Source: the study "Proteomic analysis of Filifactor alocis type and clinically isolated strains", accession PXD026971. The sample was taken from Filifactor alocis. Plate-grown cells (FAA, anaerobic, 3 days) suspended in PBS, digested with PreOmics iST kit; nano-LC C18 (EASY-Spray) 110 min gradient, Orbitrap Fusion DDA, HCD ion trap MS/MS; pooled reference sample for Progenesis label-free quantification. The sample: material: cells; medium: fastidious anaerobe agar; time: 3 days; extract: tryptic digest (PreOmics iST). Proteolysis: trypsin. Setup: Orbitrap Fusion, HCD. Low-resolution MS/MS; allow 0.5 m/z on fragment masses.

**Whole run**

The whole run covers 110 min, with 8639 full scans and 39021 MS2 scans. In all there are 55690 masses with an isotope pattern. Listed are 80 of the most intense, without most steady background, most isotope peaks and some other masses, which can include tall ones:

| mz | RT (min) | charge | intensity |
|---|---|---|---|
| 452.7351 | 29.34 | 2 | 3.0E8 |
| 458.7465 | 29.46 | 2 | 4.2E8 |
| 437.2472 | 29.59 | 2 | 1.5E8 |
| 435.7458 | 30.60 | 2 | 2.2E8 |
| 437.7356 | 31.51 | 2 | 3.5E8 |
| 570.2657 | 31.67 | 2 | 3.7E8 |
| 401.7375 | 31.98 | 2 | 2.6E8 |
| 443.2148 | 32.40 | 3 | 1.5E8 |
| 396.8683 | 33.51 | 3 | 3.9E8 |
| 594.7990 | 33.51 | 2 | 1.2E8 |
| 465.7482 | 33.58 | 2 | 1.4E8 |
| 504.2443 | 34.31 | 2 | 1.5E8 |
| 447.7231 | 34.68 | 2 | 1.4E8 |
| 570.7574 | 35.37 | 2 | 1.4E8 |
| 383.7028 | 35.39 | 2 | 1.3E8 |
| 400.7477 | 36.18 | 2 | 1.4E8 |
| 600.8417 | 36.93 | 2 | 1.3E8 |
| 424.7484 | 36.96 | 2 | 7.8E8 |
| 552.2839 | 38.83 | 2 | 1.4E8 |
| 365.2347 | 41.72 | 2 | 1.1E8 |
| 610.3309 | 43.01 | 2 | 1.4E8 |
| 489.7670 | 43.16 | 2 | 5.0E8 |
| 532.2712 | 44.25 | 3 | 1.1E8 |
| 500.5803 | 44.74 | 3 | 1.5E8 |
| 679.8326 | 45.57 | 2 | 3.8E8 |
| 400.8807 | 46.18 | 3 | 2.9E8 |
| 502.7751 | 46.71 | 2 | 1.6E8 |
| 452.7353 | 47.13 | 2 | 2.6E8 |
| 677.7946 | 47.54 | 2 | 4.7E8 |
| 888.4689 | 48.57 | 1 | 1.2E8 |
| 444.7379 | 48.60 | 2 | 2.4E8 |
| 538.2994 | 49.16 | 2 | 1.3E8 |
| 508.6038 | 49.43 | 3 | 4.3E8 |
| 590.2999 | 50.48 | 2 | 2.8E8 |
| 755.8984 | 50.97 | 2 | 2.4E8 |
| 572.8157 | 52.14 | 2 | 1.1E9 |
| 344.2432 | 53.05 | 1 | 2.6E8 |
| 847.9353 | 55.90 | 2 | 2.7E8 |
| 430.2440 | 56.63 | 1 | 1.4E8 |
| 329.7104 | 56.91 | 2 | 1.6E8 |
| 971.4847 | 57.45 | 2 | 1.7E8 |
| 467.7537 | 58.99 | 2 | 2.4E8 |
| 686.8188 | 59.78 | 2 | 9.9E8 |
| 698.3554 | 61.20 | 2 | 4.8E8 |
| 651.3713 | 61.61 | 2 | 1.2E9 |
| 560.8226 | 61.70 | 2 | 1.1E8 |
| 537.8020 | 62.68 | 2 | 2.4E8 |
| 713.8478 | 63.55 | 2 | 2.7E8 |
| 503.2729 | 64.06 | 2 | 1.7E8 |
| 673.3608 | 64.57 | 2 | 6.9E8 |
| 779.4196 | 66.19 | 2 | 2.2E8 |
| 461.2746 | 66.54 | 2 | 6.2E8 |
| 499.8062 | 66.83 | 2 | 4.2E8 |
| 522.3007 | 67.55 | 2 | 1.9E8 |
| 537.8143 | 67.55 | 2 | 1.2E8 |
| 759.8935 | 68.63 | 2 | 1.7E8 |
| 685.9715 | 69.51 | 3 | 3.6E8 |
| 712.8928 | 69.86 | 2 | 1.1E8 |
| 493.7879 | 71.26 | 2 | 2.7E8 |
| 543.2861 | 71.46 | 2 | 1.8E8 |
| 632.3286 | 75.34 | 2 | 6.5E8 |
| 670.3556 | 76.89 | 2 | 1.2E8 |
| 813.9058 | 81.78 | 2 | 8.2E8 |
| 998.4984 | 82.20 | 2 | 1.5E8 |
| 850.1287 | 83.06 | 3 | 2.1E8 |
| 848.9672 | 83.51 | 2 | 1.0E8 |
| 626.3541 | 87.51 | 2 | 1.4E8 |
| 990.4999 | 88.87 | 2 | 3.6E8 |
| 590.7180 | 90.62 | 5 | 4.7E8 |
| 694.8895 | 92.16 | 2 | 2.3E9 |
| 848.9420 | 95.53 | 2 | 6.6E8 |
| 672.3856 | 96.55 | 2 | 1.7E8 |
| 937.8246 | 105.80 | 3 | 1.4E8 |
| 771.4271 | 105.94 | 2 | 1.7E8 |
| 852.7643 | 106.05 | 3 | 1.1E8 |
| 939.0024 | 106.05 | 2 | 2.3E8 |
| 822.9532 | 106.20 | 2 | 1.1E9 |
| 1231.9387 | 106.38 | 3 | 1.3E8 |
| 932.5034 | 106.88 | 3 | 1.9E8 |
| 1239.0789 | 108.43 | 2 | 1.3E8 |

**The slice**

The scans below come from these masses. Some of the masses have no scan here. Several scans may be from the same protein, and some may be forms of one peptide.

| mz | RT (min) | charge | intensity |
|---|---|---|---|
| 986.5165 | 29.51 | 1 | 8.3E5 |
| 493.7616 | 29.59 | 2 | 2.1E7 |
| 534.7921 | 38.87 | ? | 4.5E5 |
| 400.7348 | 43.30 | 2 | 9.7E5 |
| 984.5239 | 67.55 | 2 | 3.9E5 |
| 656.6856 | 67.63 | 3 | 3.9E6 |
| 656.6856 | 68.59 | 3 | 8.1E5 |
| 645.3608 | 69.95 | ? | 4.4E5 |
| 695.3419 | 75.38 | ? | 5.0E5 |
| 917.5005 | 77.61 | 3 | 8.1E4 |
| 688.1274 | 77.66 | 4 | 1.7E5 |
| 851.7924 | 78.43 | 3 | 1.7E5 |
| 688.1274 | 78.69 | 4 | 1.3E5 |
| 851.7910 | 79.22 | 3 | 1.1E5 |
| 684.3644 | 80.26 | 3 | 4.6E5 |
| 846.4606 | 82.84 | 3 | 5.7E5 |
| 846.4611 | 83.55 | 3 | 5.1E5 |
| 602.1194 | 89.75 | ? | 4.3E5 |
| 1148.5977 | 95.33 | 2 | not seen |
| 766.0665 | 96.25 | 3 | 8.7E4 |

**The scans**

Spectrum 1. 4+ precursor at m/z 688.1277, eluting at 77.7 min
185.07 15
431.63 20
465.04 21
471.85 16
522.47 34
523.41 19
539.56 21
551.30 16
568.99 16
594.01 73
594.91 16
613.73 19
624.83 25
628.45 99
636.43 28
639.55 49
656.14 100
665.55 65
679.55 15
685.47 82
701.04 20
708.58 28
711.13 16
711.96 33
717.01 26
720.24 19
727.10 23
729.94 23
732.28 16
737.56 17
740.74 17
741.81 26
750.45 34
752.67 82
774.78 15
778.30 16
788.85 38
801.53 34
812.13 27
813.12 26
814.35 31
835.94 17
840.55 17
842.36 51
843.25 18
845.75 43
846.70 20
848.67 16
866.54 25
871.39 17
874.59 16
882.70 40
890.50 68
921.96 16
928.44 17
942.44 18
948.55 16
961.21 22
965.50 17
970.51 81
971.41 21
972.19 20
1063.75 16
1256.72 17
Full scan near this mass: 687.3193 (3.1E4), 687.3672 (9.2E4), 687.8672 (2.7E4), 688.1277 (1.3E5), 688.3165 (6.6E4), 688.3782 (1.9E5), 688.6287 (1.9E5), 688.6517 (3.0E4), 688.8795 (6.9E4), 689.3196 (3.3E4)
Peptide call: TNTLIRDGVPSIINPDDKAGLEAALR
Assignment confidence: 0.90
From: Electron transfer flavoprotein small subunit (HMPREF0389_00743, D6GPX0)
Identified fragments:
185.07 15 ?
431.63 20 ?
465.04 21 y9²⁺
471.85 16 ?
522.47 34 y10²⁺
523.41 19 ?
539.56 21 ?
551.30 16 ?
568.99 16 ?
594.01 73 y17³⁺
594.91 16 ?
613.73 19 ?
624.83 25 ?
628.45 99 y12²⁺
636.43 28 ?
639.55 49 ?
656.14 100 ?
665.55 65 ?
679.55 15 ?
685.47 82 y13²⁺
701.04 20 ?
708.58 28 ?
711.13 16 ?
711.96 33 ?
717.01 26 ?
720.24 19 ?
727.10 23 ?
729.94 23 ?
732.28 16 ?
737.56 17 ?
740.74 17 ?
741.81 26 y14²⁺
750.45 34 ?
752.67 82 ?
774.78 15 ?
778.30 16 ?
788.85 38 ?
801.53 34 ?
812.13 27 y23³⁺
813.12 26 ?
814.35 31 b7
835.94 17 ?
840.55 17 ?
842.36 51 y16²⁺
843.25 18 ?
845.75 43 y24³⁺
846.70 20 ?
848.67 16 ?
866.54 25 ?
871.39 17 b8
874.59 16 ?
882.70 40 ?
890.50 68 y17²⁺
921.96 16 ?
928.44 17 y9
942.44 18 ?
948.55 16 ?
961.21 22 ?
965.50 17 ?
970.51 81 b9
971.41 21 b9 isotope
972.19 20 ?
1063.75 16 ?
1256.72 17 ?

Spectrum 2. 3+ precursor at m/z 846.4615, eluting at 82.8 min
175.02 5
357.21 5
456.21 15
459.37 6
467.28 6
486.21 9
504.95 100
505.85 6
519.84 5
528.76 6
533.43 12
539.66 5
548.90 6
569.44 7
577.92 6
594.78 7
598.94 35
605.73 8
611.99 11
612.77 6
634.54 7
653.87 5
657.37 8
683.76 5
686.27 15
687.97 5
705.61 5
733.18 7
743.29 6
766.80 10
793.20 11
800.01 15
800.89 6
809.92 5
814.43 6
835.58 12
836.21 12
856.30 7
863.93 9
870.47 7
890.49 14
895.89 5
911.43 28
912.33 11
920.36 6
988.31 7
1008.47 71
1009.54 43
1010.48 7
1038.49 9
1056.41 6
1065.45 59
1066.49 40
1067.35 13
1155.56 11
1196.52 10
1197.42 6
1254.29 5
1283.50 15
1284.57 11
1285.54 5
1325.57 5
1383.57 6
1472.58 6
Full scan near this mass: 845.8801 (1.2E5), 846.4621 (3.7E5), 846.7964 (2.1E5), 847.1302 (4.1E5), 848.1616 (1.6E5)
Peptide call: IKDEIGAEVTVVSMGPPQAEVVLR
Assignment confidence: 0.99
From: Electron transfer flavoprotein small subunit (HMPREF0389_00743, D6GPX0)
Identified fragments:
175.02 5 y1
357.21 5 b3
456.21 15 y8²⁺
459.37 6 ?
467.28 6 ?
486.21 9 y4
504.95 100 y9²⁺
505.85 6 ?
519.84 5 ?
528.76 6 b10²⁺
533.43 12 y10²⁺
539.66 5 ?
548.90 6 ?
569.44 7 ?
577.92 6 ?
594.78 7 ?
598.94 35 y11²⁺
605.73 8 ?
611.99 11 ?
612.77 6 ?
634.54 7 ?
653.87 5 ?
657.37 8 ?
683.76 5 ?
686.27 15 y6
687.97 5 ?
705.61 5 ?
733.18 7 ?
743.29 6 ?
766.80 10 ?
793.20 11 ?
800.01 15 ?
800.89 6 ?
809.92 5 ?
814.43 6 y7
835.58 12 ?
836.21 12 ?
856.30 7 b8
863.93 9 ?
870.47 7 ?
890.49 14 ?
895.89 5 ?
911.43 28 y8
912.33 11 y8 isotope
920.36 6 ?
988.31 7 ?
1008.47 71 y9
1009.54 43 y9 isotope
1010.48 7 ?
1038.49 9 b10-H2O
1056.41 6 b10
1065.45 59 y10
1066.49 40 y10 isotope
1067.35 13 ?
1155.56 11 b11
1196.52 10 y11
1197.42 6 y11 isotope
1254.29 5 ?
1283.50 15 y12
1284.57 11 y12 isotope
1285.54 5 ?
1325.57 5 ?
1383.57 6 ?
1472.58 6 b14

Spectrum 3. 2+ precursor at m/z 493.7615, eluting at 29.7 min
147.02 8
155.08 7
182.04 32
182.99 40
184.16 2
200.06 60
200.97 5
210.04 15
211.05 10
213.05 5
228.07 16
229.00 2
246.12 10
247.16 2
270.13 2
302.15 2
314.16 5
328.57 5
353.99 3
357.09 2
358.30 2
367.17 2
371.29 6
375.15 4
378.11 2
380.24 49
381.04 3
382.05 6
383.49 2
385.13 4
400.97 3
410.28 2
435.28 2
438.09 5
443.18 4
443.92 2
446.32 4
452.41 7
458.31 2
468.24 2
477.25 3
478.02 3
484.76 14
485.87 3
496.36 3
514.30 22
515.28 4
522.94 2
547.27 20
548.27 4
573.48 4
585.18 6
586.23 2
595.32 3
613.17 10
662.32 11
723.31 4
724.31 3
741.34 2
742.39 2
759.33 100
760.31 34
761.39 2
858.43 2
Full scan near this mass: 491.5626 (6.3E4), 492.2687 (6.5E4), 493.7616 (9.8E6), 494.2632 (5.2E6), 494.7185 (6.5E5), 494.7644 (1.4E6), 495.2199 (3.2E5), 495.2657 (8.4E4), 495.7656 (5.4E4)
Peptide call: QVPDTAEVK
Assignment confidence: 0.99
From: Electron transfer flavoprotein small subunit (HMPREF0389_00743, D6GPX0)
Identified fragments:
147.02 8 y1
155.08 7 ?
182.04 32 ?
182.99 40 ?
184.16 2 ?
200.06 60 a2
200.97 5 ?
210.04 15 b2-H2O
211.05 10 ?
213.05 5 ?
228.07 16 b2
229.00 2 ?
246.12 10 y2
247.16 2 ?
270.13 2 ?
302.15 2 ?
314.16 5 ?
328.57 5 ?
353.99 3 ?
357.09 2 y3-H2O
358.30 2 ?
367.17 2 ?
371.29 6 ?
375.15 4 y3
378.11 2 ?
380.24 49 y7²⁺
381.04 3 ?
382.05 6 ?
383.49 2 ?
385.13 4 ?
400.97 3 ?
410.28 2 ?
435.28 2 ?
438.09 5 ?
443.18 4 ?
443.92 2 ?
446.32 4 y4
452.41 7 ?
458.31 2 ?
468.24 2 ?
477.25 3 ?
478.02 3 ?
484.76 14 precursor-H2O²⁺
485.87 3 ?
496.36 3 ?
514.30 22 ?
515.28 4 ?
522.94 2 ?
547.27 20 y5
548.27 4 y5 isotope
573.48 4 ?
585.18 6 ?
586.23 2 ?
595.32 3 ?
613.17 10 ?
662.32 11 y6
723.31 4 b7-H2O
724.31 3 ?
741.34 2 ?
742.39 2 y7-NH3
759.33 100 y7
760.31 34 y7 isotope
761.39 2 ?
858.43 2 y8

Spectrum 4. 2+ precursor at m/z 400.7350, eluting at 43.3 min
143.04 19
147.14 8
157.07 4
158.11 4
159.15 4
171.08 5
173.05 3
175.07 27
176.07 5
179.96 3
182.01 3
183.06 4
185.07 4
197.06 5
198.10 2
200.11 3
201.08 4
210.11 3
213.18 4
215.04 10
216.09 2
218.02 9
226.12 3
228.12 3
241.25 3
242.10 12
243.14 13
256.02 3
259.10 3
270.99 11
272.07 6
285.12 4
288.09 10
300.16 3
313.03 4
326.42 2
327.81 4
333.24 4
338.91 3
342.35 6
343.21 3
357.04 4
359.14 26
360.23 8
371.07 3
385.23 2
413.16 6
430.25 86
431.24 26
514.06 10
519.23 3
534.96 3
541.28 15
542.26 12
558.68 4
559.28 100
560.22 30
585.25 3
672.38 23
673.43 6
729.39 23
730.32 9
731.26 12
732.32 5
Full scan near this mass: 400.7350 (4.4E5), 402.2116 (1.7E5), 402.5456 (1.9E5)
Peptide call: AGLEAALR
Assignment confidence: 0.99
From: Electron transfer flavoprotein small subunit (HMPREF0389_00743, D6GPX0)
Identified fragments:
143.04 19 ?
147.14 8 ?
157.07 4 y1-H2O
158.11 4 ?
159.15 4 ?
171.08 5 ?
173.05 3 ?
175.07 27 y1
176.07 5 ?
179.96 3 ?
182.01 3 ?
183.06 4 ?
185.07 4 ?
197.06 5 ?
198.10 2 ?
200.11 3 ?
201.08 4 ?
210.11 3 ?
213.18 4 ?
215.04 10 ?
216.09 2 ?
218.02 9 ?
226.12 3 ?
228.12 3 ?
241.25 3 ?
242.10 12 b3
243.14 13 ?
256.02 3 ?
259.10 3 ?
270.99 11 ?
272.07 6 ?
285.12 4 ?
288.09 10 y2
300.16 3 ?
313.03 4 ?
326.42 2 ?
327.81 4 ?
333.24 4 ?
338.91 3 ?
342.35 6 ?
343.21 3 ?
357.04 4 ?
359.14 26 y3
360.23 8 y3 isotope
371.07 3 b4
385.23 2 ?
413.16 6 ?
430.25 86 y4
431.24 26 y4 isotope
514.06 10 ?
519.23 3 ?
534.96 3 ?
541.28 15 y5-H2O
542.26 12 ?
558.68 4 ?
559.28 100 y5
560.22 30 y5 isotope
585.25 3 ?
672.38 23 y6
673.43 6 y6 isotope
729.39 23 y7
730.32 9 y7 isotope
731.26 12 ?
732.32 5 ?

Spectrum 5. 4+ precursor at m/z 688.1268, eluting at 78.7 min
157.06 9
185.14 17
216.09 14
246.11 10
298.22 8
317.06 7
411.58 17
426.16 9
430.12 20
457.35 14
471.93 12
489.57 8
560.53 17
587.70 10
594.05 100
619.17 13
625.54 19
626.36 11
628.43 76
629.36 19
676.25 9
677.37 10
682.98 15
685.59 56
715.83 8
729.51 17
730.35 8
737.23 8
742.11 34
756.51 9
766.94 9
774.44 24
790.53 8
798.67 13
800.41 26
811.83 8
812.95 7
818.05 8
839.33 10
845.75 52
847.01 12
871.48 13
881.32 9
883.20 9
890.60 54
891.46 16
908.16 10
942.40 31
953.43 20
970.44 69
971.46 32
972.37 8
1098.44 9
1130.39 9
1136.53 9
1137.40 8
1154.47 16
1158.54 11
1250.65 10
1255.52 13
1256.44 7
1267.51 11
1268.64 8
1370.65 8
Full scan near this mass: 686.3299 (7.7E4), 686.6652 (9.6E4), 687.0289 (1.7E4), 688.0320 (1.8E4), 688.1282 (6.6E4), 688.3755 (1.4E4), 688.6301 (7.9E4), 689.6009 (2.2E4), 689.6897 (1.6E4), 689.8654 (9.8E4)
Same precursor as scan 1. Recurring here: that scan's b9, y12²⁺, y13²⁺, y14²⁺, y17²⁺, y17³⁺, y23³⁺ and y24³⁺.
Peptide call: TNTLIRDGVPSIINPDDKAGLEAALR
Assignment confidence: 0.99
From: Electron transfer flavoprotein small subunit (HMPREF0389_00743, D6GPX0)
Identified fragments:
157.06 9 y1-H2O
185.14 17 ?
216.09 14 b2
246.11 10 ?
298.22 8 ?
317.06 7 b3
411.58 17 ?
426.16 9 ?
430.12 20 y4 or b4
457.35 14 y13³⁺
471.93 12 ?
489.57 8 ?
560.53 17 ?
587.70 10 ?
594.05 100 y17³⁺
619.17 13 ?
625.54 19 ?
626.36 11 ?
628.43 76 y12²⁺
629.36 19 ?
676.25 9 ?
677.37 10 ?
682.98 15 ?
685.59 56 y13²⁺
715.83 8 ?
729.51 17 y7
730.35 8 y7 isotope
737.23 8 ?
742.11 34 y14²⁺
756.51 9 ?
766.94 9 ?
774.44 24 ?
790.53 8 ?
798.67 13 y15²⁺
800.41 26 y8
811.83 8 y23³⁺
812.95 7 ?
818.05 8 ?
839.33 10 ?
845.75 52 y24³⁺
847.01 12 ?
871.48 13 b8
881.32 9 ?
883.20 9 ?
890.60 54 y17²⁺
891.46 16 ?
908.16 10 ?
942.40 31 a9
953.43 20 b9-NH3
970.44 69 b9
971.46 32 b9 isotope
972.37 8 ?
1098.44 9 ?
1130.39 9 ?
1136.53 9 b11-H2O
1137.40 8 b11-H2O isotope
1154.47 16 b11
1158.54 11 y11
1250.65 10 b12-NH3
1255.52 13 y12
1256.44 7 y12 isotope
1267.51 11 b12 or y24²⁺
1268.64 8 ?
1370.65 8 ?

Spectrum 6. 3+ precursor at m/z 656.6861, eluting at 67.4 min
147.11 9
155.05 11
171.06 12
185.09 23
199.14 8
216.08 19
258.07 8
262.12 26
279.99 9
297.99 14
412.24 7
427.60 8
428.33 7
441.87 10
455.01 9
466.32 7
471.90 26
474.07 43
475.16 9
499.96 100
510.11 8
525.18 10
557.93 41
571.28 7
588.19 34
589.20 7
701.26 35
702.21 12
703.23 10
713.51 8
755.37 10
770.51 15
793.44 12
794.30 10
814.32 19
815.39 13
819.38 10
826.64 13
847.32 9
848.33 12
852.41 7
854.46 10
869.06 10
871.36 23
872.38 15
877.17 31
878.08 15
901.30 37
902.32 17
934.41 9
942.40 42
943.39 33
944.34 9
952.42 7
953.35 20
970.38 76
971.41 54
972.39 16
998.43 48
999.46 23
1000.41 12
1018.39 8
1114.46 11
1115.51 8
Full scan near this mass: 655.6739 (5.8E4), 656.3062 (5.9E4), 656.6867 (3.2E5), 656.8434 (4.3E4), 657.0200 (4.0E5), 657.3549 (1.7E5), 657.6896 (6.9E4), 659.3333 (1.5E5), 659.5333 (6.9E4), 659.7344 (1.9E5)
Against scan 5, the neutral mass is about 781.44 Da lighter. Shared peaks include that scan's b2, b8 and b9. Shifted by that mass, divided by the ion's charge: scan 5's y12 to 474.07 (y4 here), y17²⁺ to 499.96 (y9²⁺ here).
Peptide call: TNTLIRDGVPSIINPDDK
Assignment confidence: 0.99
From: Electron transfer flavoprotein small subunit (HMPREF0389_00743, D6GPX0)
Identified fragments:
147.11 9 y1
155.05 11 ?
171.06 12 ?
185.09 23 ?
199.14 8 ?
216.08 19 b2
258.07 8 ?
262.12 26 y2
279.99 9 ?
297.99 14 ?
412.24 7 b4-H2O
427.60 8 ?
428.33 7 ?
441.87 10 ?
455.01 9 ?
466.32 7 ?
471.90 26 ?
474.07 43 y4
475.16 9 y4 isotope
499.96 100 y9²⁺
510.11 8 ?
525.18 10 b5-H2O or b10-H2O²⁺
557.93 41 ?
571.28 7 y5-NH3
588.19 34 y5
589.20 7 y5 isotope
701.26 35 y6
702.21 12 y6 isotope
703.23 10 ?
713.51 8 y13²⁺
755.37 10 ?
770.51 15 ?
793.44 12 ?
794.30 10 ?
814.32 19 y7 or b7
815.39 13 ?
819.38 10 ?
826.64 13 y15²⁺
847.32 9 ?
848.33 12 ?
852.41 7 ?
854.46 10 ?
869.06 10 ?
871.36 23 b8
872.38 15 b8 isotope
877.17 31 y16²⁺
878.08 15 ?
901.30 37 y8
902.32 17 y8 isotope
934.41 9 y17²⁺
942.40 42 ?
943.39 33 ?
944.34 9 ?
952.42 7 b9-H2O
953.35 20 ?
970.38 76 b9
971.41 54 b9 isotope
972.39 16 ?
998.43 48 y9
999.46 23 y9 isotope
1000.41 12 ?
1018.39 8 ?
1114.46 11 ?
1115.51 8 ?

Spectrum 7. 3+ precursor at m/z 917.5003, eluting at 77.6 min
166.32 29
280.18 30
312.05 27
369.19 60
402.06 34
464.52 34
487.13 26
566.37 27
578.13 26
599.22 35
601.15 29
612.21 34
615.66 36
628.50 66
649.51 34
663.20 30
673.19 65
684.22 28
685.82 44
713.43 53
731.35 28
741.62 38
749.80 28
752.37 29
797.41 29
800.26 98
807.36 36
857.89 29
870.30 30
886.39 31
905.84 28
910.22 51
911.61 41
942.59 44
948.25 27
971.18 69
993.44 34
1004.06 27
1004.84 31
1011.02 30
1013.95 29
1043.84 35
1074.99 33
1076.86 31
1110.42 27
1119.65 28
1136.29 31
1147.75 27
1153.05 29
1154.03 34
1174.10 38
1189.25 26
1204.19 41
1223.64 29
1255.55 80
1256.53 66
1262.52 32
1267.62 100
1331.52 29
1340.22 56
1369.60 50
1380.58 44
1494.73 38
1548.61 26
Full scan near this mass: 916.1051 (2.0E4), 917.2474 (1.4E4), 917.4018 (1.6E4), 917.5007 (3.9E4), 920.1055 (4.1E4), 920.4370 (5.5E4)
Peptide call: TNTLIRDGVPSIINPDDKAGLEAALR isolated at M+1
Assignment confidence: 0.45
From: Electron transfer flavoprotein small subunit (HMPREF0389_00743, D6GPX0), if the peptide is right
Identified fragments:
166.32 29 ?
280.18 30 y5²⁺
312.05 27 ?
369.19 60 ?
402.06 34 ?
464.52 34 ?
487.13 26 ?
566.37 27 ?
578.13 26 b11²⁺
599.22 35 ?
601.15 29 ?
612.21 34 ?
615.66 36 ?
628.50 66 ?
649.51 34 ?
663.20 30 ?
673.19 65 ?
684.22 28 y20³⁺
685.82 44 y13²⁺
713.43 53 ?
731.35 28 b21³⁺
741.62 38 y14²⁺
749.80 28 ?
752.37 29 ?
797.41 29 b7-NH3
800.26 98 y8
807.36 36 ?
857.89 29 ?
870.30 30 ?
886.39 31 ?
905.84 28 ?
910.22 51 ?
911.61 41 b17²⁺
942.59 44 ?
948.25 27 ?
971.18 69 ?
993.44 34 ?
1004.06 27 ?
1004.84 31 ?
1011.02 30 b19²⁺
1013.95 29 ?
1043.84 35 ?
1074.99 33 ?
1076.86 31 ?
1110.42 27 ?
1119.65 28 ?
1136.29 31 ?
1147.75 27 ?
1153.05 29 ?
1154.03 34 ?
1174.10 38 ?
1189.25 26 ?
1204.19 41 ?
1223.64 29 ?
1255.55 80 y12
1256.53 66 y12 isotope
1262.52 32 ?
1267.62 100 b12 or y24²⁺
1331.52 29 ?
1340.22 56 ?
1369.60 50 y13
1380.58 44 b13
1494.73 38 b14
1548.61 26 ?

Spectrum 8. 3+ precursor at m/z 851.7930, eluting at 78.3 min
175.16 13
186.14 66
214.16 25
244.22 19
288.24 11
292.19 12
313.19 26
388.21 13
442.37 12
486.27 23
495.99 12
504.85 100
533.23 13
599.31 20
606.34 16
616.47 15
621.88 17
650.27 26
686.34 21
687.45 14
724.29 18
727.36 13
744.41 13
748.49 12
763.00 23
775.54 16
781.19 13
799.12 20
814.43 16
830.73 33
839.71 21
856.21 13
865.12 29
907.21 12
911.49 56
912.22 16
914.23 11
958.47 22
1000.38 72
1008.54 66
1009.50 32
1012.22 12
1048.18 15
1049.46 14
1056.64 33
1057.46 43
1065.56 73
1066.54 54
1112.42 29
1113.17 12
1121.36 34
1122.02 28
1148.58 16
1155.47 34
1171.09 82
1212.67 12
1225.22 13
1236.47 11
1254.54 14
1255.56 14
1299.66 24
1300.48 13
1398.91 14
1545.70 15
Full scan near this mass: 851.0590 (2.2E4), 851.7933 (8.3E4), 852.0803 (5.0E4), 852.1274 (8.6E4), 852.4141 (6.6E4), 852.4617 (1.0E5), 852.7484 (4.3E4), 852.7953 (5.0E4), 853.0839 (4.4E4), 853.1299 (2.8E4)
Relative to scan 2, this peptide measures about 15.99 Da heavier. The peaks in common include scan 2's y4, y6, y7, y8, y9, y9²⁺, y10 and y10²⁺. Shifted by that mass: that scan's y11 to 1212.67, y12 to 1299.66.
Peptide call: IKDEIGAEVTVVSM[Oxidation]GPPQAEVVLR
Assignment confidence: 0.99
From: Electron transfer flavoprotein small subunit (HMPREF0389_00743, D6GPX0)
Identified fragments:
175.16 13 y1
186.14 66 ?
214.16 25 a2
244.22 19 ?
288.24 11 y2
292.19 12 ?
313.19 26 ?
388.21 13 ?
442.37 12 ?
486.27 23 y4
495.99 12 ?
504.85 100 y9²⁺
533.23 13 y10²⁺
599.31 20 b5
606.34 16 ?
616.47 15 ?
621.88 17 ?
650.27 26 y12²⁺
686.34 21 y6
687.45 14 ?
724.29 18 ?
727.36 13 b7
744.41 13 ?
748.49 12 ?
763.00 23 ?
775.54 16 ?
781.19 13 ?
799.12 20 ?
814.43 16 y7
830.73 33 ?
839.71 21 ?
856.21 13 ?
865.12 29 ?
907.21 12 ?
911.49 56 y8
912.22 16 ?
914.23 11 y17²⁺
958.47 22 ?
1000.38 72 ?
1008.54 66 y9
1009.50 32 y9 isotope
1012.22 12 ?
1048.18 15 ?
1049.46 14 ?
1056.64 33 b10
1057.46 43 ?
1065.56 73 y10
1066.54 54 y10 isotope
1112.42 29 ?
1113.17 12 ?
1121.36 34 ?
1122.02 28 ?
1148.58 16 ?
1155.47 34 b11
1171.09 82 ?
1212.67 12 y11
1225.22 13 ?
1236.47 11 ?
1254.54 14 b12
1255.56 14 b12 isotope
1299.66 24 y12
1300.48 13 y12 isotope
1398.91 14 ?
1545.70 15 b15

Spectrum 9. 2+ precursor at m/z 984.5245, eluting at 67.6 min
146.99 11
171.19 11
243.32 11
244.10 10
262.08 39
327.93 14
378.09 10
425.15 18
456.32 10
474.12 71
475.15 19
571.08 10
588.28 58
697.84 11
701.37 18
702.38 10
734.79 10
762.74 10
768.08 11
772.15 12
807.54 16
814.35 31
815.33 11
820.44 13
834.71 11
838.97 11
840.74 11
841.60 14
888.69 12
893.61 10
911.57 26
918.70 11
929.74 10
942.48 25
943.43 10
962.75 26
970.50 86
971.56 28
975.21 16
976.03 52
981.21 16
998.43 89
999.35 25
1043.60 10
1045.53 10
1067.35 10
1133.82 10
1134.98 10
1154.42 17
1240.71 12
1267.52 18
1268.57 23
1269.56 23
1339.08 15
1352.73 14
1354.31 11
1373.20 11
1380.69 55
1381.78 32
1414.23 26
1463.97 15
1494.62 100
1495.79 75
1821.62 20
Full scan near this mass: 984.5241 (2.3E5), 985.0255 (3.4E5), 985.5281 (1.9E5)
The same neutral mass as scan 6, at another charge and at about the same time. Shared peaks include scan 6's b9, y1, y2, y4, y5, y6 and y9.
Peptide call: TNTLIRDGVPSIINPDDK
Assignment confidence: 0.98
From: Electron transfer flavoprotein small subunit (HMPREF0389_00743, D6GPX0)
Identified fragments:
146.99 11 y1
171.19 11 ?
243.32 11 ?
244.10 10 ?
262.08 39 y2
327.93 14 ?
378.09 10 ?
425.15 18 ?
456.32 10 ?
474.12 71 y4
475.15 19 y4 isotope
571.08 10 y5-NH3
588.28 58 y5
697.84 11 ?
701.37 18 y6
702.38 10 y6 isotope
734.79 10 ?
762.74 10 ?
768.08 11 ?
772.15 12 ?
807.54 16 ?
814.35 31 y7 or b7
815.33 11 ?
820.44 13 ?
834.71 11 ?
838.97 11 ?
840.74 11 ?
841.60 14 ?
888.69 12 ?
893.61 10 ?
911.57 26 b17²⁺
918.70 11 ?
929.74 10 ?
942.48 25 a9
943.43 10 ?
962.75 26 ?
970.50 86 b9
971.56 28 b9 isotope
975.21 16 ?
976.03 52 ?
981.21 16 ?
998.43 89 y9
999.35 25 y9 isotope
1043.60 10 ?
1045.53 10 ?
1067.35 10 b10
1133.82 10 ?
1134.98 10 ?
1154.42 17 y11 or b11
1240.71 12 ?
1267.52 18 b12
1268.57 23 ?
1269.56 23 y12
1339.08 15 ?
1352.73 14 a13
1354.31 11 ?
1373.20 11 ?
1380.69 55 b13
1381.78 32 b13 isotope
1414.23 26 ?
1463.97 15 ?
1494.62 100 b14
1495.79 75 b14 isotope
1821.62 20 b17

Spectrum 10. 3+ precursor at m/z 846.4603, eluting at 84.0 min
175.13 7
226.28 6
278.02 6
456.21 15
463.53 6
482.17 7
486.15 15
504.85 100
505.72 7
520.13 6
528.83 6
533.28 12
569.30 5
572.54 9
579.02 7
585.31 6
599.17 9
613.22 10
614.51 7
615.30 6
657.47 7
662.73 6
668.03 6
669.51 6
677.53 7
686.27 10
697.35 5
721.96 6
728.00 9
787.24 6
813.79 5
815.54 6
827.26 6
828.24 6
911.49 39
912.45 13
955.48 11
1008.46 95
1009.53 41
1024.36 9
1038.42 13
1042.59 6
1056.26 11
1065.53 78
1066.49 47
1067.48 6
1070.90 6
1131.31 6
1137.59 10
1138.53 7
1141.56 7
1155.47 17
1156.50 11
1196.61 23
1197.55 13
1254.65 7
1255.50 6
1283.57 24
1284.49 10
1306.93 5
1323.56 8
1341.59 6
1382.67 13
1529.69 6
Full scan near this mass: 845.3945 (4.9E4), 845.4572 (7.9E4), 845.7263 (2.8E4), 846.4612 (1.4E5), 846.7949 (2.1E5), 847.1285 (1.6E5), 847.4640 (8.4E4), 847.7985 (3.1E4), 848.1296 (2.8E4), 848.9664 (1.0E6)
The same precursor as scan 2. Recurring here: that scan's y8, y8²⁺, y9, y9²⁺, y10, y10²⁺, y11 and y12.
Peptide call: IKDEIGAEVTVVSMGPPQAEVVLR
Assignment confidence: 0.99
From: Electron transfer flavoprotein small subunit (HMPREF0389_00743, D6GPX0)
Identified fragments:
175.13 7 y1
226.28 6 ?
278.02 6 ?
456.21 15 y8²⁺
463.53 6 ?
482.17 7 ?
486.15 15 y4 or b4
504.85 100 y9²⁺
505.72 7 ?
520.13 6 ?
528.83 6 b10²⁺
533.28 12 y10²⁺
569.30 5 ?
572.54 9 ?
579.02 7 ?
585.31 6 ?
599.17 9 b5
613.22 10 ?
614.51 7 ?
615.30 6 ?
657.47 7 ?
662.73 6 ?
668.03 6 ?
669.51 6 ?
677.53 7 ?
686.27 10 y6
697.35 5 ?
721.96 6 ?
728.00 9 b14-H2O²⁺
787.24 6 ?
813.79 5 b16²⁺
815.54 6 ?
827.26 6 ?
828.24 6 ?
911.49 39 y8
912.45 13 y8 isotope
955.48 11 b9
1008.46 95 y9
1009.53 41 y9 isotope
1024.36 9 ?
1038.42 13 b10-H2O
1042.59 6 ?
1056.26 11 b10
1065.53 78 y10
1066.49 47 y10 isotope
1067.48 6 ?
1070.90 6 ?
1131.31 6 ?
1137.59 10 b11-H2O
1138.53 7 ?
1141.56 7 ?
1155.47 17 b11
1156.50 11 b11 isotope
1196.61 23 y11
1197.55 13 y11 isotope
1254.65 7 b12
1255.50 6 b12 isotope
1283.57 24 y12
1284.49 10 y12 isotope
1306.93 5 ?
1323.56 8 b13-H2O
1341.59 6 b13
1382.67 13 y13
1529.69 6 b15

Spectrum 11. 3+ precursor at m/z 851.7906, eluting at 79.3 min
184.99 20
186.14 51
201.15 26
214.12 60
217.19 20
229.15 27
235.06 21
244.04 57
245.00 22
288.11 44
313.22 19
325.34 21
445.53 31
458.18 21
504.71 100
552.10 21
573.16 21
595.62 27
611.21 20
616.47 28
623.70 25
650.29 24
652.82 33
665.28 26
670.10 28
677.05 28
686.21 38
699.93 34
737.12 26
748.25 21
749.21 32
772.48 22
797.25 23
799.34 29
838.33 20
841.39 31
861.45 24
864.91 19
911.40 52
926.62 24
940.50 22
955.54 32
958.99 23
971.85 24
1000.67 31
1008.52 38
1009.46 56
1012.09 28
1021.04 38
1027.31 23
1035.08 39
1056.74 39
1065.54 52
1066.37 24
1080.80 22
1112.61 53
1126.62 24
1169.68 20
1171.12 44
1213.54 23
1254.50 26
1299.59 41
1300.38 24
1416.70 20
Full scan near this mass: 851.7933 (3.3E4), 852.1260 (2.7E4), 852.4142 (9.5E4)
Same precursor as scan 8. The peaks in common include that scan's y2, y6, y8, y9, y9²⁺, y10, y12 and y12²⁺.
Peptide call: IKDEIGAEVTVVSM[Oxidation]GPPQAEVVLR
Assignment confidence: 0.90
From: Electron transfer flavoprotein small subunit (HMPREF0389_00743, D6GPX0)
Identified fragments:
184.99 20 ?
186.14 51 ?
201.15 26 ?
214.12 60 a2
217.19 20 ?
229.15 27 ?
235.06 21 ?
244.04 57 b4²⁺ or y4²⁺
245.00 22 ?
288.11 44 y2
313.22 19 ?
325.34 21 ?
445.53 31 ?
458.18 21 a4
504.71 100 y9²⁺
552.10 21 ?
573.16 21 ?
595.62 27 ?
611.21 20 ?
616.47 28 ?
623.70 25 ?
650.29 24 y12²⁺
652.82 33 ?
665.28 26 ?
670.10 28 ?
677.05 28 ?
686.21 38 y6
699.93 34 y13²⁺
737.12 26 ?
748.25 21 ?
749.21 32 y14²⁺
772.48 22 ?
797.25 23 ?
799.34 29 ?
838.33 20 b8-H2O
841.39 31 ?
861.45 24 b17-H2O²⁺
864.91 19 ?
911.40 52 y8
926.62 24 ?
940.50 22 y18-H2O²⁺
955.54 32 b9
958.99 23 ?
971.85 24 ?
1000.67 31 ?
1008.52 38 y9
1009.46 56 ?
1012.09 28 ?
1021.04 38 ?
1027.31 23 ?
1035.08 39 ?
1056.74 39 ?
1065.54 52 y10
1066.37 24 y10 isotope
1080.80 22 ?
1112.61 53 ?
1126.62 24 ?
1169.68 20 ?
1171.12 44 ?
1213.54 23 ?
1254.50 26 b12
1299.59 41 y12
1300.38 24 ?
1416.70 20 ?

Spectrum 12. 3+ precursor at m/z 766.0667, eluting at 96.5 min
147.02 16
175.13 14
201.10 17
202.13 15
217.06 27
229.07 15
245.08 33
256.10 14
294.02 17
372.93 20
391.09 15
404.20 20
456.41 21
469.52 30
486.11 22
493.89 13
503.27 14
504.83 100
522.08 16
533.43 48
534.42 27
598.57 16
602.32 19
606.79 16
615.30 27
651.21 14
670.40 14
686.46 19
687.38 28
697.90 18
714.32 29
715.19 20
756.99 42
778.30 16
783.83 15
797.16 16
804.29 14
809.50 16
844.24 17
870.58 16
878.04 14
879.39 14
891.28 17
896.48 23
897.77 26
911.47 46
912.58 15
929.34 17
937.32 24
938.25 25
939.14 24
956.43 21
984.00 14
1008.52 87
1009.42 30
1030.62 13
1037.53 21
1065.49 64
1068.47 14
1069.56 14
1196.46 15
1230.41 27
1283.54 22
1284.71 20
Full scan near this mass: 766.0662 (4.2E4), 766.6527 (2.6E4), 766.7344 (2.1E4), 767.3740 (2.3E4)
Relative to scan 10, the neutral mass is about 241.18 Da lighter. Recurring here: that scan's y8, y8²⁺, y9, y9²⁺, y10, y10²⁺, y11 and y12. Shifted by that mass: scan 10's b9 to 714.32 (b7 here).
Peptide call: DEIGAEVTVVSMGPPQAEVVLR
Assignment confidence: 0.99
From: Electron transfer flavoprotein small subunit (HMPREF0389_00743, D6GPX0)
Identified fragments:
147.02 16 ?
175.13 14 y1
201.10 17 ?
202.13 15 ?
217.06 27 a2
229.07 15 ?
245.08 33 b2
256.10 14 ?
294.02 17 ?
372.93 20 ?
391.09 15 ?
404.20 20 ?
456.41 21 y8²⁺
469.52 30 ?
486.11 22 b5 or y4
493.89 13 ?
503.27 14 ?
504.83 100 y9²⁺
522.08 16 ?
533.43 48 y10²⁺
534.42 27 ?
598.57 16 ?
602.32 19 ?
606.79 16 ?
615.30 27 y5 or b6
651.21 14 ?
670.40 14 ?
686.46 19 y6
687.38 28 ?
697.90 18 ?
714.32 29 b7
715.19 20 ?
756.99 42 ?
778.30 16 ?
783.83 15 ?
797.16 16 ?
804.29 14 ?
809.50 16 ?
844.24 17 ?
870.58 16 ?
878.04 14 ?
879.39 14 ?
891.28 17 ?
896.48 23 ?
897.77 26 ?
911.47 46 y8
912.58 15 y8 isotope
929.34 17 ?
937.32 24 ?
938.25 25 ?
939.14 24 ?
956.43 21 ?
984.00 14 ?
1008.52 87 y9
1009.42 30 y9 isotope
1030.62 13 ?
1037.53 21 ?
1065.49 64 y10
1068.47 14 ?
1069.56 14 ?
1196.46 15 y11
1230.41 27 ?
1283.54 22 y12
1284.71 20 y12 isotope

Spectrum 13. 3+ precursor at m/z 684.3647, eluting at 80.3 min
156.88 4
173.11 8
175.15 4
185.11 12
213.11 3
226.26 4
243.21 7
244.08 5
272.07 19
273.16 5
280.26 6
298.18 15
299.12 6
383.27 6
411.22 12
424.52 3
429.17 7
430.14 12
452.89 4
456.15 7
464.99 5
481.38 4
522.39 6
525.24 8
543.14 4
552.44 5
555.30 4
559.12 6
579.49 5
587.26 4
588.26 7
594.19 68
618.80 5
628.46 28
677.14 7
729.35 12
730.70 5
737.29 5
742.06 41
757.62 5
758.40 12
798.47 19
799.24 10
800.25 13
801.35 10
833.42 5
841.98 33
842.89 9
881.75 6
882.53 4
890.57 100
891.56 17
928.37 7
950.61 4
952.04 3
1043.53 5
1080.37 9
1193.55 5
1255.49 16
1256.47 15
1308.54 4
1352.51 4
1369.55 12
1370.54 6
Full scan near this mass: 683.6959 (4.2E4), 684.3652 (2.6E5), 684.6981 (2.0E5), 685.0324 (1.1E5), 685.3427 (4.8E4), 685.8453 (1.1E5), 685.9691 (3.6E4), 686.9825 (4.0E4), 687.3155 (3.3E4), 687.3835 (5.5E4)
Against scan 5, this peptide measures about 698.41 Da lighter. The peaks in common include that scan's y7, y8, y12, y12²⁺, y14²⁺, y15²⁺, y17²⁺ and y17³⁺. Shifted by that mass: scan 5's b8 to 173.11 (b2 here), b9 to 272.07 (b3 here), b11 to 456.15 (b5 here).
Peptide call: DGVPSIINPDDKAGLEAALR
Assignment confidence: 0.99
From: Electron transfer flavoprotein small subunit (HMPREF0389_00743, D6GPX0)
Identified fragments:
156.88 4 y1-H2O
173.11 8 b2
175.15 4 y1
185.11 12 b4²⁺
213.11 3 ?
226.26 4 ?
243.21 7 ?
244.08 5 ?
272.07 19 b3
273.16 5 ?
280.26 6 y5²⁺
298.18 15 ?
299.12 6 ?
383.27 6 ?
411.22 12 ?
424.52 3 ?
429.17 7 ?
430.14 12 y4
452.89 4 ?
456.15 7 b5
464.99 5 ?
481.38 4 ?
522.39 6 y10²⁺
525.24 8 ?
543.14 4 ?
552.44 5 ?
555.30 4 ?
559.12 6 y5
579.49 5 ?
587.26 4 ?
588.26 7 ?
594.19 68 y17³⁺
618.80 5 ?
628.46 28 y12²⁺
677.14 7 ?
729.35 12 y7
730.70 5 ?
737.29 5 ?
742.06 41 y14²⁺
757.62 5 ?
758.40 12 ?
798.47 19 y15²⁺
799.24 10 ?
800.25 13 y8
801.35 10 ?
833.42 5 ?
841.98 33 y16²⁺
842.89 9 ?
881.75 6 ?
882.53 4 ?
890.57 100 y17²⁺
891.56 17 ?
928.37 7 y9
950.61 4 ?
952.04 3 ?
1043.53 5 y10
1080.37 9 ?
1193.55 5 ?
1255.49 16 y12
1256.47 15 y12 isotope
1308.54 4 ?
1352.51 4 y13-NH3
1369.55 12 y13
1370.54 6 y13 isotope

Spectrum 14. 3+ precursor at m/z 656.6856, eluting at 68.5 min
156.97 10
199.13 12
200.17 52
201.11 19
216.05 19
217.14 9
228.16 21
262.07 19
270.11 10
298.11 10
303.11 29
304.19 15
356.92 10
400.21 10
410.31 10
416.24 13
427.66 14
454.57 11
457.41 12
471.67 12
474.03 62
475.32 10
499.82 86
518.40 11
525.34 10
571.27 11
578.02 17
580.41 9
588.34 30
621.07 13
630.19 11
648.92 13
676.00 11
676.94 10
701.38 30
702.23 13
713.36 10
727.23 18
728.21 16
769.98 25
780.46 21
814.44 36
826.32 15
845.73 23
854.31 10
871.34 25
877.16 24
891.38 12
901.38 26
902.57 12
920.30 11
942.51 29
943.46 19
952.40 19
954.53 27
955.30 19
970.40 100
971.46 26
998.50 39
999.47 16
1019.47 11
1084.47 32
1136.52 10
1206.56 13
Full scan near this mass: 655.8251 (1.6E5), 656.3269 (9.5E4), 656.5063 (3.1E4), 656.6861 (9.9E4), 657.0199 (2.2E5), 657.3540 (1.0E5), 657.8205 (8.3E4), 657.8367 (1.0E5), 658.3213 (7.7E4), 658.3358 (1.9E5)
The same neutral mass as scan 9, in a different charge state. Shared peaks include scan 9's b9, y2, y4, y5, y6 and y9.
Peptide call: TNTLIRDGVPSIINPDDK
Assignment confidence: 0.99
From: Electron transfer flavoprotein small subunit (HMPREF0389_00743, D6GPX0)
Identified fragments:
156.97 10 ?
199.13 12 ?
200.17 52 ?
201.11 19 ?
216.05 19 b2
217.14 9 ?
228.16 21 ?
262.07 19 y2
270.11 10 ?
298.11 10 ?
303.11 29 ?
304.19 15 ?
356.92 10 ?
400.21 10 ?
410.31 10 ?
416.24 13 ?
427.66 14 ?
454.57 11 ?
457.41 12 ?
471.67 12 ?
474.03 62 y4
475.32 10 ?
499.82 86 y9²⁺
518.40 11 ?
525.34 10 b5-H2O or b10-H2O²⁺
571.27 11 y5-NH3
578.02 17 y11²⁺ or b11²⁺
580.41 9 ?
588.34 30 y5
621.07 13 ?
630.19 11 ?
648.92 13 ?
676.00 11 ?
676.94 10 ?
701.38 30 y6
702.23 13 y6 isotope
713.36 10 y13²⁺
727.23 18 ?
728.21 16 ?
769.98 25 y14²⁺
780.46 21 ?
814.44 36 y7 or b7
826.32 15 y15²⁺
845.73 23 ?
854.31 10 b8-NH3 or b16²⁺
871.34 25 b8
877.16 24 y16²⁺
891.38 12 ?
901.38 26 y8
902.57 12 y8 isotope
920.30 11 ?
942.51 29 ?
943.46 19 ?
952.40 19 ?
954.53 27 ?
955.30 19 ?
970.40 100 b9
971.46 26 b9 isotope
998.50 39 y9
999.47 16 y9 isotope
1019.47 11 ?
1084.47 32 ?
1136.52 10 b11-H2O or y11-H2O
1206.56 13 ?

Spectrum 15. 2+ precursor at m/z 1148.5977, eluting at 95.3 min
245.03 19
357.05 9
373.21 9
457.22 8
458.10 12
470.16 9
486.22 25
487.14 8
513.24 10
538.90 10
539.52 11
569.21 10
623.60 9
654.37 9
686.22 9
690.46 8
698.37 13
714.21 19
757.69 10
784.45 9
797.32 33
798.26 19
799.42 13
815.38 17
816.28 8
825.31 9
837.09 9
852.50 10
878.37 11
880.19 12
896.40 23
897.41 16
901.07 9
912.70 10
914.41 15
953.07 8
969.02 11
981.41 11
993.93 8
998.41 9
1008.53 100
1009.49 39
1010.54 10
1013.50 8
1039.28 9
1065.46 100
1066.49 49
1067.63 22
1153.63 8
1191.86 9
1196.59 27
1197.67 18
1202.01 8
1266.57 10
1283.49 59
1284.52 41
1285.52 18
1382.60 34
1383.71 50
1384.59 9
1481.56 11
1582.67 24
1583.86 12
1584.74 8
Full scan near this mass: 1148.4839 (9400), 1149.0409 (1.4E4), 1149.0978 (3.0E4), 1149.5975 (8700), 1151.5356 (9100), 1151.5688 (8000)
Same neutral mass as scan 12, in a different charge state. Recurring here: that scan's b2, b7, y9, y10, y11 and y12.
Peptide call: DEIGAEVTVVSMGPPQAEVVLR
Assignment confidence: 0.90
From: Electron transfer flavoprotein small subunit (HMPREF0389_00743, D6GPX0)
Identified fragments:
245.03 19 b2
357.05 9 ?
373.21 9 ?
457.22 8 ?
458.10 12 a5
470.16 9 ?
486.22 25 y4 or b5
487.14 8 ?
513.24 10 ?
538.90 10 ?
539.52 11 ?
569.21 10 ?
623.60 9 ?
654.37 9 ?
686.22 9 y6 or a7
690.46 8 ?
698.37 13 ?
714.21 19 b7
757.69 10 ?
784.45 9 ?
797.32 33 b8-H2O
798.26 19 b8-H2O isotope
799.42 13 ?
815.38 17 b8
816.28 8 b8 isotope
825.31 9 ?
837.09 9 ?
852.50 10 ?
878.37 11 ?
880.19 12 ?
896.40 23 b9-H2O
897.41 16 b9-H2O isotope
901.07 9 ?
912.70 10 ?
914.41 15 b9
953.07 8 ?
969.02 11 ?
981.41 11 ?
993.93 8 ?
998.41 9 ?
1008.53 100 y9
1009.49 39 y9 isotope
1010.54 10 ?
1013.50 8 b10
1039.28 9 ?
1065.46 100 y10
1066.49 49 y10 isotope
1067.63 22 ?
1153.63 8 ?
1191.86 9 ?
1196.59 27 y11
1197.67 18 y11 isotope
1202.01 8 ?
1266.57 10 y12-NH3
1283.49 59 y12
1284.52 41 y12 isotope
1285.52 18 ?
1382.60 34 y13
1383.71 50 ?
1384.59 9 ?
1481.56 11 y14
1582.67 24 y15
1583.86 12 y15 isotope
1584.74 8 ?

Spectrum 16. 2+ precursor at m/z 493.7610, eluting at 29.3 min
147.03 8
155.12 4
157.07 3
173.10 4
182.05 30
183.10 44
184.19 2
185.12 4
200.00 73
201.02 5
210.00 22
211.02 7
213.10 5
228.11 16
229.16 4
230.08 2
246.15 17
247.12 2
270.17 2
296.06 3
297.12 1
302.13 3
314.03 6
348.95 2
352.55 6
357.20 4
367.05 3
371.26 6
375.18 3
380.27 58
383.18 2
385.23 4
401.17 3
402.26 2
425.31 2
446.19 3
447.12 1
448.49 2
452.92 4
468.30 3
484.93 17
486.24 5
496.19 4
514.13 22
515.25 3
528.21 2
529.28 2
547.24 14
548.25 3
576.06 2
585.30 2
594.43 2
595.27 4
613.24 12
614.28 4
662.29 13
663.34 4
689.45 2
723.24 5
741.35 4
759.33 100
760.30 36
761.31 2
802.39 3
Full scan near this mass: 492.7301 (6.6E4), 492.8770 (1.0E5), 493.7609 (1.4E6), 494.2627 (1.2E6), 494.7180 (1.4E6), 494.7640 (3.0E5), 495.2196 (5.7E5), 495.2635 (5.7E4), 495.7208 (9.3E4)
The same precursor as scan 3 and at about the same time. Recurring here: that scan's y1, y2, y3, y4, y5, y6, y7 and y7²⁺.
Peptide call: QVPDTAEVK
Assignment confidence: 0.99
From: Electron transfer flavoprotein small subunit (HMPREF0389_00743, D6GPX0)
Identified fragments:
147.03 8 y1
155.12 4 ?
157.07 3 ?
173.10 4 ?
182.05 30 ?
183.10 44 ?
184.19 2 ?
185.12 4 ?
200.00 73 a2
201.02 5 ?
210.00 22 b2-H2O
211.02 7 ?
213.10 5 ?
228.11 16 b2
229.16 4 ?
230.08 2 ?
246.15 17 y2
247.12 2 ?
270.17 2 ?
296.06 3 ?
297.12 1 ?
302.13 3 ?
314.03 6 ?
348.95 2 ?
352.55 6 ?
357.20 4 y3-H2O
367.05 3 ?
371.26 6 ?
375.18 3 y3
380.27 58 y7²⁺
383.18 2 ?
385.23 4 ?
401.17 3 ?
402.26 2 ?
425.31 2 ?
446.19 3 y4
447.12 1 ?
448.49 2 ?
452.92 4 ?
468.30 3 ?
484.93 17 precursor-H2O²⁺
486.24 5 ?
496.19 4 ?
514.13 22 ?
515.25 3 ?
528.21 2 ?
529.28 2 ?
547.24 14 y5
548.25 3 y5 isotope
576.06 2 ?
585.30 2 ?
594.43 2 ?
595.27 4 b6-NH3
613.24 12 ?
614.28 4 ?
662.29 13 y6
663.34 4 y6 isotope
689.45 2 ?
723.24 5 b7-H2O
741.35 4 ?
759.33 100 y7
760.30 36 y7 isotope
761.31 2 ?
802.39 3 ?

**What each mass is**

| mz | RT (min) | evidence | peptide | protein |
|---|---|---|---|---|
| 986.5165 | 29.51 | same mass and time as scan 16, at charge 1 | QVPDTAEVK | Electron transfer flavoprotein small subunit (D6GPX0) |
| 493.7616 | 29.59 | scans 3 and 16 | QVPDTAEVK | Electron transfer flavoprotein small subunit (D6GPX0) |
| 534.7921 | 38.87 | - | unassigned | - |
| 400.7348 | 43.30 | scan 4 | AGLEAALR | Electron transfer flavoprotein small subunit (D6GPX0) |
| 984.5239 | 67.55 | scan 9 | TNTLIRDGVPSIINPDDK | Electron transfer flavoprotein small subunit (D6GPX0) |
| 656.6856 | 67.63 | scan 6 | TNTLIRDGVPSIINPDDK | Electron transfer flavoprotein small subunit (D6GPX0) |
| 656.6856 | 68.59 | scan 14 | TNTLIRDGVPSIINPDDK | Electron transfer flavoprotein small subunit (D6GPX0) |
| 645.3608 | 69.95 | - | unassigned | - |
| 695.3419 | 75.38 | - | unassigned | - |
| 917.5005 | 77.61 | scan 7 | TNTLIRDGVPSIINPDDKAGLEAALR isolated at M+1 (only a guess) | Electron transfer flavoprotein small subunit (D6GPX0), if the peptide is right |
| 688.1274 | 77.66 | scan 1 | TNTLIRDGVPSIINPDDKAGLEAALR | Electron transfer flavoprotein small subunit (D6GPX0) |
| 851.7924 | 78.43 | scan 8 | IKDEIGAEVTVVSM[Oxidation]GPPQAEVVLR | Electron transfer flavoprotein small subunit (D6GPX0) |
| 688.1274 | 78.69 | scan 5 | TNTLIRDGVPSIINPDDKAGLEAALR | Electron transfer flavoprotein small subunit (D6GPX0) |
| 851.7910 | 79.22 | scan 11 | IKDEIGAEVTVVSM[Oxidation]GPPQAEVVLR | Electron transfer flavoprotein small subunit (D6GPX0) |
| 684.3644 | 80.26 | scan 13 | DGVPSIINPDDKAGLEAALR | Electron transfer flavoprotein small subunit (D6GPX0) |
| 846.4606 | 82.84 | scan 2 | IKDEIGAEVTVVSMGPPQAEVVLR | Electron transfer flavoprotein small subunit (D6GPX0) |
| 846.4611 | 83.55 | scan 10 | IKDEIGAEVTVVSMGPPQAEVVLR | Electron transfer flavoprotein small subunit (D6GPX0) |
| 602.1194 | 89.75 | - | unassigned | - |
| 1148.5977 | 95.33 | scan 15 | DEIGAEVTVVSMGPPQAEVVLR | Electron transfer flavoprotein small subunit (D6GPX0) |
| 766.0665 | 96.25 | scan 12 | DEIGAEVTVVSMGPPQAEVVLR | Electron transfer flavoprotein small subunit (D6GPX0) |

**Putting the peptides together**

- Scans 1, 2, 3, 4, 5, 6, 8, 9, 10, 11, 12, 13, 14, 15 and 16: 7 peptides of Electron transfer flavoprotein small subunit (HMPREF0389_00743, D6GPX0). These scans cover residues 9-17 and 22-71 of its 260 residues. Scan 7 may belong here too.